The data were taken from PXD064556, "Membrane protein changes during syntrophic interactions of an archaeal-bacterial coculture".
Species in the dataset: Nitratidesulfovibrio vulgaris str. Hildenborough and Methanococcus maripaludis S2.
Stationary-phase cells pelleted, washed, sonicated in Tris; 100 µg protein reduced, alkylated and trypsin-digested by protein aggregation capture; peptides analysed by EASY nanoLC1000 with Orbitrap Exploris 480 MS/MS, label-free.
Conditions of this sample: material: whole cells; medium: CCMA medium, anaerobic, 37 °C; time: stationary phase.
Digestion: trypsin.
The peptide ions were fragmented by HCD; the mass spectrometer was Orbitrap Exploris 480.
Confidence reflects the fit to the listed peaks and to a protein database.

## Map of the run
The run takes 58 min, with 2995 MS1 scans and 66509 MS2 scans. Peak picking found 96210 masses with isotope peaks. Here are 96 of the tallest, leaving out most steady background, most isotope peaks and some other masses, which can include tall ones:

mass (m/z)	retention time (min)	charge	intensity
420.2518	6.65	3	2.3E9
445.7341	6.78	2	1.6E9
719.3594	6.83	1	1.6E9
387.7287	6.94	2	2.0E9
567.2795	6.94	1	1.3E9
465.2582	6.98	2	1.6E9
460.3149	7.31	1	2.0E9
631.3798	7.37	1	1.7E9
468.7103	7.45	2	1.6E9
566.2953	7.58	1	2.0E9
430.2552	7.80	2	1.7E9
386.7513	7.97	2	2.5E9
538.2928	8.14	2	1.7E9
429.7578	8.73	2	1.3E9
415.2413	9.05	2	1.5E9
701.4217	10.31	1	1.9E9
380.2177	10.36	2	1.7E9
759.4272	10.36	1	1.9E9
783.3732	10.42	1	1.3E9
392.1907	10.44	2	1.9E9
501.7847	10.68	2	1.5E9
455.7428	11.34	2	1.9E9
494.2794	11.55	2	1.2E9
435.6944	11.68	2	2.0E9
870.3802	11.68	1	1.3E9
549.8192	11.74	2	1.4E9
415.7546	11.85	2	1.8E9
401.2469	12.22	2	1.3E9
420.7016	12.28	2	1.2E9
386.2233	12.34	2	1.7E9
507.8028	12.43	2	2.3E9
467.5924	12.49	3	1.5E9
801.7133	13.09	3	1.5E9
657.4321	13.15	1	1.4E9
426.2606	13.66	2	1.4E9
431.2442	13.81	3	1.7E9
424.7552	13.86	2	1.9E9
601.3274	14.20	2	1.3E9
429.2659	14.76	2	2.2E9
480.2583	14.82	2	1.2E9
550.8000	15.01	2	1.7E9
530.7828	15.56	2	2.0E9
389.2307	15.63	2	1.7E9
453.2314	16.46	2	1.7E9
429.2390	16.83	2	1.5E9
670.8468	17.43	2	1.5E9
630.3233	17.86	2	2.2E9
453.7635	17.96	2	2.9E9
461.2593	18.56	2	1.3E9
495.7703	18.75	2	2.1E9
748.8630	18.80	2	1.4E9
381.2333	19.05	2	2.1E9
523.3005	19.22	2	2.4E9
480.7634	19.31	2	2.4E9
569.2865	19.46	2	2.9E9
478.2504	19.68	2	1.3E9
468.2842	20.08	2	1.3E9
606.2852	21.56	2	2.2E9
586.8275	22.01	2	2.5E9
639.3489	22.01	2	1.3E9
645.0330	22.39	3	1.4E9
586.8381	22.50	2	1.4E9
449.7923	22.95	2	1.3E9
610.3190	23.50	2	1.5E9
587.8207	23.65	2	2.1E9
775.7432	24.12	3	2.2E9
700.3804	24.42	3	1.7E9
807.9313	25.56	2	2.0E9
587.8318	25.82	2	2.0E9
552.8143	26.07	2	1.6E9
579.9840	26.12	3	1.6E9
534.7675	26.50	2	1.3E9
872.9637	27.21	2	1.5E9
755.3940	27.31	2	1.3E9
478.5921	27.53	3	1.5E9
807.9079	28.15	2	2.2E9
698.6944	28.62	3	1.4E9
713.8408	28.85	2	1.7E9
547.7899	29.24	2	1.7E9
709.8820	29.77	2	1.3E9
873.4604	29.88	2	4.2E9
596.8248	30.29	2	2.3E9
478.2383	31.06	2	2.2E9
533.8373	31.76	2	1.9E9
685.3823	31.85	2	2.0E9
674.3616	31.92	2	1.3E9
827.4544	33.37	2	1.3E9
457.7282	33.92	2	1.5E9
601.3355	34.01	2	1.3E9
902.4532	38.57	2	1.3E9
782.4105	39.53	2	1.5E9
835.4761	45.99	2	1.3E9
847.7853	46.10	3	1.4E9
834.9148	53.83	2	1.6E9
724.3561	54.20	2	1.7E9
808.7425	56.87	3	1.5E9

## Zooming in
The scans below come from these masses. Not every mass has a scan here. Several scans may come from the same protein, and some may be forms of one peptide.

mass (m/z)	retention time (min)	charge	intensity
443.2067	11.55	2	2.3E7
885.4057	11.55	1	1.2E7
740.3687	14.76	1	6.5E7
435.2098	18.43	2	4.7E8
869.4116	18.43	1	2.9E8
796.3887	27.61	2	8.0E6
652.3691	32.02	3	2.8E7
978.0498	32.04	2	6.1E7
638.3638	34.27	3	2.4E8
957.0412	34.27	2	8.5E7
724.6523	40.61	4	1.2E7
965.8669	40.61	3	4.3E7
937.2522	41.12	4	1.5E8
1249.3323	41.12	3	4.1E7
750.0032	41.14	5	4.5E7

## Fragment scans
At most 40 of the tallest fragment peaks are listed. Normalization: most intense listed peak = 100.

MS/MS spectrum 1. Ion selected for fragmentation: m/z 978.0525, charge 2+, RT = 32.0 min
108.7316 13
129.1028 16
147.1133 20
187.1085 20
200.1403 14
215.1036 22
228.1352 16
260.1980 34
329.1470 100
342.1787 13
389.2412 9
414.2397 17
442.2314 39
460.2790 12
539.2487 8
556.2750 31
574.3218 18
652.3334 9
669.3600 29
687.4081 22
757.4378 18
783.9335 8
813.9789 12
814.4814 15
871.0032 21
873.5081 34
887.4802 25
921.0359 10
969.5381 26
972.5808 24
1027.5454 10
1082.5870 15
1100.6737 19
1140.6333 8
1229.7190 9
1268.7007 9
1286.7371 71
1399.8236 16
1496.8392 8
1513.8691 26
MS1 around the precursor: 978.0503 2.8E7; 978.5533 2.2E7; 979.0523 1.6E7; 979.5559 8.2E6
Annotated peaks: 129.10 = y1-H2O; 147.11 = y1; 187.11 = a2; 200.14 = int(NI-CO); 215.10 = b2; 228.14 = int(NI); 260.20 = y2; 329.15 = b3; 342.18 = int(NIN); 389.24 = y3; 414.24 = a4; 442.23 = b4; 460.28 = y4; 539.25 = b5-NH3; 556.28 = b5; 574.32 = y5; 652.33 = b6-NH3; 669.36 = b6; 687.41 = y6; 757.44 = y14²⁺; 783.93 = b15²⁺; 813.98 = y15²⁺; 814.48 = y15²⁺ 13C; 871.00 = y16²⁺; 873.51 = y8; 969.54 = precursor-NH3²⁺; 972.58 = y9; 1082.59 = b10; 1100.67 = y10; 1229.72 = y11; 1268.70 = b12; 1286.74 = y12; 1399.82 = y13; 1496.84 = y14-NH3; 1513.87 = y14
Candidate: DVNINIGEKVSVLNAEIK (confidence 99%)
Source protein: S-layer protein (slp, Q6M088, Methanococcus maripaludis)

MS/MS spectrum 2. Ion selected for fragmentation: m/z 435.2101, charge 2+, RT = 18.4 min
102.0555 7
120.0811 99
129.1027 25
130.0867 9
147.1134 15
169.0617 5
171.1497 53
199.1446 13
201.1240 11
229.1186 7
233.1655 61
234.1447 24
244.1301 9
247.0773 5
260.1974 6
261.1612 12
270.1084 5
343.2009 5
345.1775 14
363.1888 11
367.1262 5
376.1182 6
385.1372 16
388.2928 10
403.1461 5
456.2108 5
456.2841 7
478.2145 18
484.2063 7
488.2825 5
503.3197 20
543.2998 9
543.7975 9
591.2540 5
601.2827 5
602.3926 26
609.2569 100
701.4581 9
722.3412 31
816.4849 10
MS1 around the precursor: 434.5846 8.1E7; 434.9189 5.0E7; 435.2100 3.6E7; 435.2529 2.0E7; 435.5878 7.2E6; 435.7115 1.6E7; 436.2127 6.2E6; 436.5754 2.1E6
Annotated peaks: 102.06 = immonium E; 120.08 = immonium F; 129.10 = y1-H2O; 130.09 = y1-NH3; 147.11 = y1; 233.17 = a2; 234.14 = y2; 247.08 = int(MD); 261.16 = b2; 345.18 = y3-H2O; 363.19 = y3; 376.12 = int(MDE); 478.21 = y4; 609.26 = y5; 722.34 = y6
Candidate: FLMDESK (confidence 99%)
Source protein: S-layer protein (slp, Q6M088, Methanococcus maripaludis)
Likely also present: VVEGTDVVDKIK, 3+, precursor 434.58. Ions: 199.14 = b2; 260.20 = y2; 388.29 = y3; 503.32 = y4; 601.28 = b6; 602.39 = y5; 701.46 = y6; 816.48 = y7

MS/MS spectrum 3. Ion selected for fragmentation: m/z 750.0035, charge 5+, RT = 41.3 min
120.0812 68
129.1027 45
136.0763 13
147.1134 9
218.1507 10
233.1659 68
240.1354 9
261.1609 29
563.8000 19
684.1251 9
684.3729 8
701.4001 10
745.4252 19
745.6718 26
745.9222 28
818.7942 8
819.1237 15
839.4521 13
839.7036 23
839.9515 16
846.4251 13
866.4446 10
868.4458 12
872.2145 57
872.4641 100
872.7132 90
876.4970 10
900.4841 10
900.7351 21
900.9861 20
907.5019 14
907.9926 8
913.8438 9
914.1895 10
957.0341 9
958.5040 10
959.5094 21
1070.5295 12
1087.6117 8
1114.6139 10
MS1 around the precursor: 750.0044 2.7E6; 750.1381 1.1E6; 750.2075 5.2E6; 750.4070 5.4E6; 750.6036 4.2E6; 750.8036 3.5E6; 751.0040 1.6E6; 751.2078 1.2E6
Annotated peaks: 120.08 = immonium F; 129.10 = y1-H2O; 147.11 = y1; 218.15 = y2; 233.17 = a2; 261.16 = b2; 818.79 = y23³⁺; 819.12 = y23³⁺ 13C; 846.43 = y8; 907.50 = y17²⁺; 957.03 = y18²⁺; 959.51 = y9; 1087.61 = y10
Candidate: FLMDESKDVNINIGEKVSVLNAEIKLADIEAEAK (confidence 90%)
Source protein: S-layer protein (slp, Q6M088, Methanococcus maripaludis)

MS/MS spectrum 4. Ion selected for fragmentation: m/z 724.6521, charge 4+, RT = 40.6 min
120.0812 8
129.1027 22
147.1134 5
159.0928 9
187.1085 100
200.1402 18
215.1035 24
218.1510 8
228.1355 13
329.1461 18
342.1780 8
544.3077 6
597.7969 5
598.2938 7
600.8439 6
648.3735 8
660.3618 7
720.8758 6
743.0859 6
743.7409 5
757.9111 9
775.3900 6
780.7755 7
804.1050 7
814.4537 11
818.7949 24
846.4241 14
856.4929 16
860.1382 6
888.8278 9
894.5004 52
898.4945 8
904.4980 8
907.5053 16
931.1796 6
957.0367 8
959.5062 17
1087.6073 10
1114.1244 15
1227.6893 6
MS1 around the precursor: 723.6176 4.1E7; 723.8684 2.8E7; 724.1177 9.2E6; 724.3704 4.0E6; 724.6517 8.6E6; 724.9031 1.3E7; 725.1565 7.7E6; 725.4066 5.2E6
Relative to scan 3, this peptide measures about 850.40 Da lighter. Recurring here: that scan's y1, y2, y8, y9, y10, y17²⁺, y18²⁺ and y23³⁺.
Annotated peaks: 129.10 = y1-H2O; 147.11 = y1; 187.11 = a2; 200.14 = y2-H2O; 215.10 = b2; 218.15 = y2; 228.14 = int(NI); 329.15 = b3; 342.18 = int(NIN); 544.31 = y10²⁺; 600.84 = y11²⁺; 660.36 = y6; 743.09 = y21³⁺; 757.91 = y14²⁺; 775.39 = y7; 780.78 = y22³⁺; 814.45 = y15²⁺; 818.79 = y23³⁺; 846.42 = y8; 856.49 = y24³⁺; 894.50 = y25³⁺; 898.49 = y17-H2O²⁺; 907.51 = y17²⁺; 957.04 = y18²⁺; 959.51 = y9; 1087.61 = y10; 1114.12 = y21²⁺; 1227.69 = y23²⁺
Candidate: DVNINIGEKVSVLNAEIKLADIEAEAK (confidence 99%)
Source protein: S-layer protein (slp, Q6M088, Methanococcus maripaludis)

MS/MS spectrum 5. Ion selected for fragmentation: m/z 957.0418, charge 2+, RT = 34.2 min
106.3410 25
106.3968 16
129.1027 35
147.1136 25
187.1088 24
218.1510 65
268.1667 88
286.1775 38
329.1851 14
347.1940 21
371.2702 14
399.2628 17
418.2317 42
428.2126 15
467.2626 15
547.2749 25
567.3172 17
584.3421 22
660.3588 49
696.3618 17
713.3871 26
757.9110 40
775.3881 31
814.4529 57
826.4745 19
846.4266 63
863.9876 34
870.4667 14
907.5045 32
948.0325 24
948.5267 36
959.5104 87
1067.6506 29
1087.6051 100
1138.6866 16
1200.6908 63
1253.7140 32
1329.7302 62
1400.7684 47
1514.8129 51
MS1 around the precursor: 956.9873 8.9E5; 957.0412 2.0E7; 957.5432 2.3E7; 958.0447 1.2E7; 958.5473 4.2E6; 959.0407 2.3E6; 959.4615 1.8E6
Against scan 4, this peptide measures about 982.51 Da lighter. Recurring here: scan 4's y6, y7, y8, y9, y10, y14²⁺, y15²⁺ and y17²⁺.
Annotated peaks: 129.10 = y1-H2O; 147.11 = y1; 187.11 = b2; 218.15 = y2; 268.17 = b3-H2O; 286.18 = b3; 329.19 = y3-H2O; 347.19 = y3; 371.27 = a4; 399.26 = b4; 418.23 = y4; 547.27 = y5; 567.32 = b6-NH3; 584.34 = b6; 660.36 = y6; 696.36 = b7-NH3; 713.39 = b7; 757.91 = y14²⁺; 775.39 = y7; 814.45 = y15²⁺; 826.47 = b8; 846.43 = y8; 863.99 = y16²⁺; 907.50 = y17²⁺; 948.03 = precursor-H2O²⁺; 948.53 = precursor-NH3²⁺; 959.51 = y9; 1067.65 = b10; 1087.61 = y10; 1138.69 = b11; 1200.69 = y11; 1253.71 = b12; 1329.73 = y12; 1400.77 = y13; 1514.81 = y14
Candidate: VSVLNAEIKLADIEAEAK (confidence 99%)
Source protein: S-layer protein (slp, Q6M088, Methanococcus maripaludis)

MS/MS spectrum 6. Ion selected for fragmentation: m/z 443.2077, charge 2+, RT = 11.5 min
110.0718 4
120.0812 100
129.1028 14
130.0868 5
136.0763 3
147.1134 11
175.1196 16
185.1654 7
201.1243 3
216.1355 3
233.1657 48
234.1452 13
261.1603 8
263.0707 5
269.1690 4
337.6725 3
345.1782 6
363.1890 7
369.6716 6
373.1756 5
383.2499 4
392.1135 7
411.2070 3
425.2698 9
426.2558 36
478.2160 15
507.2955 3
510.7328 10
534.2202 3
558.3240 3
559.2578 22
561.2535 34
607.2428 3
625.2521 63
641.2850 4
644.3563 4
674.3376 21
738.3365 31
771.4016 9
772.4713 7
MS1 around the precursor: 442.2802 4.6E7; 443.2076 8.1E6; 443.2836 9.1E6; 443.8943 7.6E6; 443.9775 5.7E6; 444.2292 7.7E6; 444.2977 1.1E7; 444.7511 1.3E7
Compared with scan 2, this peptide measures about 16.00 Da heavier. Shared peaks include that scan's b2, y1, y2, y3 and y4. Shifted by that mass: scan 2's y5 to 625.25, y6 to 738.34.
Annotated peaks: 120.08 = immonium F; 129.10 = y1-H2O; 130.09 = y1-NH3; 147.11 = y1; 216.14 = y2-H2O; 233.17 = a2; 234.15 = y2; 261.16 = b2; 263.07 = int(M(ox)D); 337.67 = y6-CH4SO²⁺; 345.18 = y3-H2O; 363.19 = y3; 369.67 = y6²⁺; 392.11 = int(M(ox)DE); 411.21 = precursor-CH4SO²⁺; 478.22 = y4; 561.25 = y5-CH4SO; 607.24 = y5-H2O; 625.25 = y5; 674.34 = y6-CH4SO; 738.34 = y6
Candidate: FLM(ox)DESK (confidence 99%)
Source protein: S-layer protein (slp, Q6M088, Methanococcus maripaludis)

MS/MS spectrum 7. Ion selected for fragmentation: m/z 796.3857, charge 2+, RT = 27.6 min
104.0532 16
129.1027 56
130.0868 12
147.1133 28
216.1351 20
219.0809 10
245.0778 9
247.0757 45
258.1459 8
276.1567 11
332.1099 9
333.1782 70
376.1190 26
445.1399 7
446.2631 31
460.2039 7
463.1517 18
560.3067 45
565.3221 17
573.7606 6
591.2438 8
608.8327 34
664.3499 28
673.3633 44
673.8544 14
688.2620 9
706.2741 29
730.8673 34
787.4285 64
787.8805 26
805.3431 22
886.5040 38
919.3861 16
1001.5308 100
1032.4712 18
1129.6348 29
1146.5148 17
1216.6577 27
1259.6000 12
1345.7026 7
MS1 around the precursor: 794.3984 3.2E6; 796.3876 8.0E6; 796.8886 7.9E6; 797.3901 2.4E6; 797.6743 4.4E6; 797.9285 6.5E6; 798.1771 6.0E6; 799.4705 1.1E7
Annotated peaks: 104.05 = immonium M; 129.10 = y1-H2O; 130.09 = y1-NH3; 147.11 = y1; 216.14 = int(SK); 219.08 = a2; 245.08 = int(DE); 247.08 = b2; 258.15 = y2-H2O; 276.16 = y2; 332.11 = int(DES); 333.18 = y3; 376.12 = b3; 445.14 = b4-H2O; 446.26 = y4; 460.20 = int(DESK); 463.15 = b4; 560.31 = y5; 565.32 = y10²⁺; 573.76 = b10²⁺; 591.24 = b5; 608.83 = y11²⁺; 664.35 = y12-H2O²⁺; 688.26 = b6-H2O; 706.27 = b6; 730.87 = y13²⁺; 787.43 = y7; 787.88 = precursor-NH3²⁺; 805.34 = b7; 886.50 = y8; 919.39 = b8; 1001.53 = y9; 1032.47 = b9; 1129.63 = y10; 1146.51 = b10; 1216.66 = y11; 1259.60 = b11; 1345.70 = y12
Candidate: MDESKDVNINIGEK (confidence 99%)
Source protein: S-layer protein (slp, Q6M088, Methanococcus maripaludis)

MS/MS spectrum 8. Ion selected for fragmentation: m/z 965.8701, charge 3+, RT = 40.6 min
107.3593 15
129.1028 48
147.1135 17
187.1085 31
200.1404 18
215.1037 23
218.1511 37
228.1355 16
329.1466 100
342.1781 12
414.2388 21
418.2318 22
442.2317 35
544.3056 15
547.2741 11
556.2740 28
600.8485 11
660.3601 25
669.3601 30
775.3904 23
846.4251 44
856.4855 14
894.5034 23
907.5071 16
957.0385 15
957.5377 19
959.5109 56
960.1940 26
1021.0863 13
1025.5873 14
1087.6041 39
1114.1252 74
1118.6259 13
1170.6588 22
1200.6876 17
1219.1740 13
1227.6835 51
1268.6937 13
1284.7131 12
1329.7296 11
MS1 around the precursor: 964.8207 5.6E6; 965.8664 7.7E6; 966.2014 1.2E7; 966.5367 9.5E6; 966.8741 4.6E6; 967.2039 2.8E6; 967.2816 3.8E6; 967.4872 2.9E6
The same neutral mass as scan 4, at another charge and at about the same time. Shared peaks include scan 4's y10²⁺, y11²⁺, y17²⁺, y18²⁺, y21²⁺, y23²⁺, y24³⁺ and y25³⁺.
Annotated peaks: 129.10 = y1-H2O; 147.11 = y1; 187.11 = a2; 200.14 = y2-H2O; 215.10 = b2; 218.15 = y2; 228.14 = int(NI); 329.15 = b3; 342.18 = int(NIN); 414.24 = a4; 418.23 = y4; 442.23 = b4; 544.31 = y10²⁺; 547.27 = y5; 556.27 = b5; 600.85 = y11²⁺; 660.36 = y6; 669.36 = b6; 775.39 = y7; 846.43 = y8; 856.49 = y24³⁺; 894.50 = y25³⁺; 907.51 = y17²⁺; 957.04 = y18²⁺; 957.54 = y18²⁺ 13C; 959.51 = y9; 960.19 = precursor-NH3³⁺; 1021.09 = y19²⁺; 1025.59 = b19²⁺; 1087.60 = y10; 1114.13 = y21²⁺; 1118.63 = b21²⁺; 1170.66 = y22²⁺; 1200.69 = y11; 1219.17 = y23-NH3²⁺; 1227.68 = y23²⁺; 1268.69 = b12; 1329.73 = y12
Candidate: DVNINIGEKVSVLNAEIKLADIEAEAK (confidence 99%)
Source protein: S-layer protein (slp, Q6M088, Methanococcus maripaludis)

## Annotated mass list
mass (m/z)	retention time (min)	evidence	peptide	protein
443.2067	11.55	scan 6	FLM(ox)DESK	slp
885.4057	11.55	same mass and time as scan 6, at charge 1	FLM(ox)DESK	slp
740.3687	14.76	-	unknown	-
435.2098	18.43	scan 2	FLMDESK	slp
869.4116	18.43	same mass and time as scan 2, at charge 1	FLMDESK	slp
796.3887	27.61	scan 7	MDESKDVNINIGEK	slp
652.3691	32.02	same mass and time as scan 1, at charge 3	DVNINIGEKVSVLNAEIK	slp
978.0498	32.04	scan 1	DVNINIGEKVSVLNAEIK	slp
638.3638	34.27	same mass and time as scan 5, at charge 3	VSVLNAEIKLADIEAEAK	slp
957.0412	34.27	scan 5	VSVLNAEIKLADIEAEAK	slp
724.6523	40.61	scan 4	DVNINIGEKVSVLNAEIKLADIEAEAK	slp
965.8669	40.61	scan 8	DVNINIGEKVSVLNAEIKLADIEAEAK	slp
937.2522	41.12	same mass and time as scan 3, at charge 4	FLMDESKDVNINIGEKVSVLNAEIKLADIEAEAK	slp
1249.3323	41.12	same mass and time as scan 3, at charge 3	FLMDESKDVNINIGEKVSVLNAEIKLADIEAEAK	slp
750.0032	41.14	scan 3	FLMDESKDVNINIGEKVSVLNAEIKLADIEAEAK	slp

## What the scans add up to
- Scans 1, 2, 3, 4, 5, 6, 7 and 8: 6 peptides of S-layer protein (slp, Q6M088, Methanococcus maripaludis). These scans cover residues 452-485 of its 575 residues.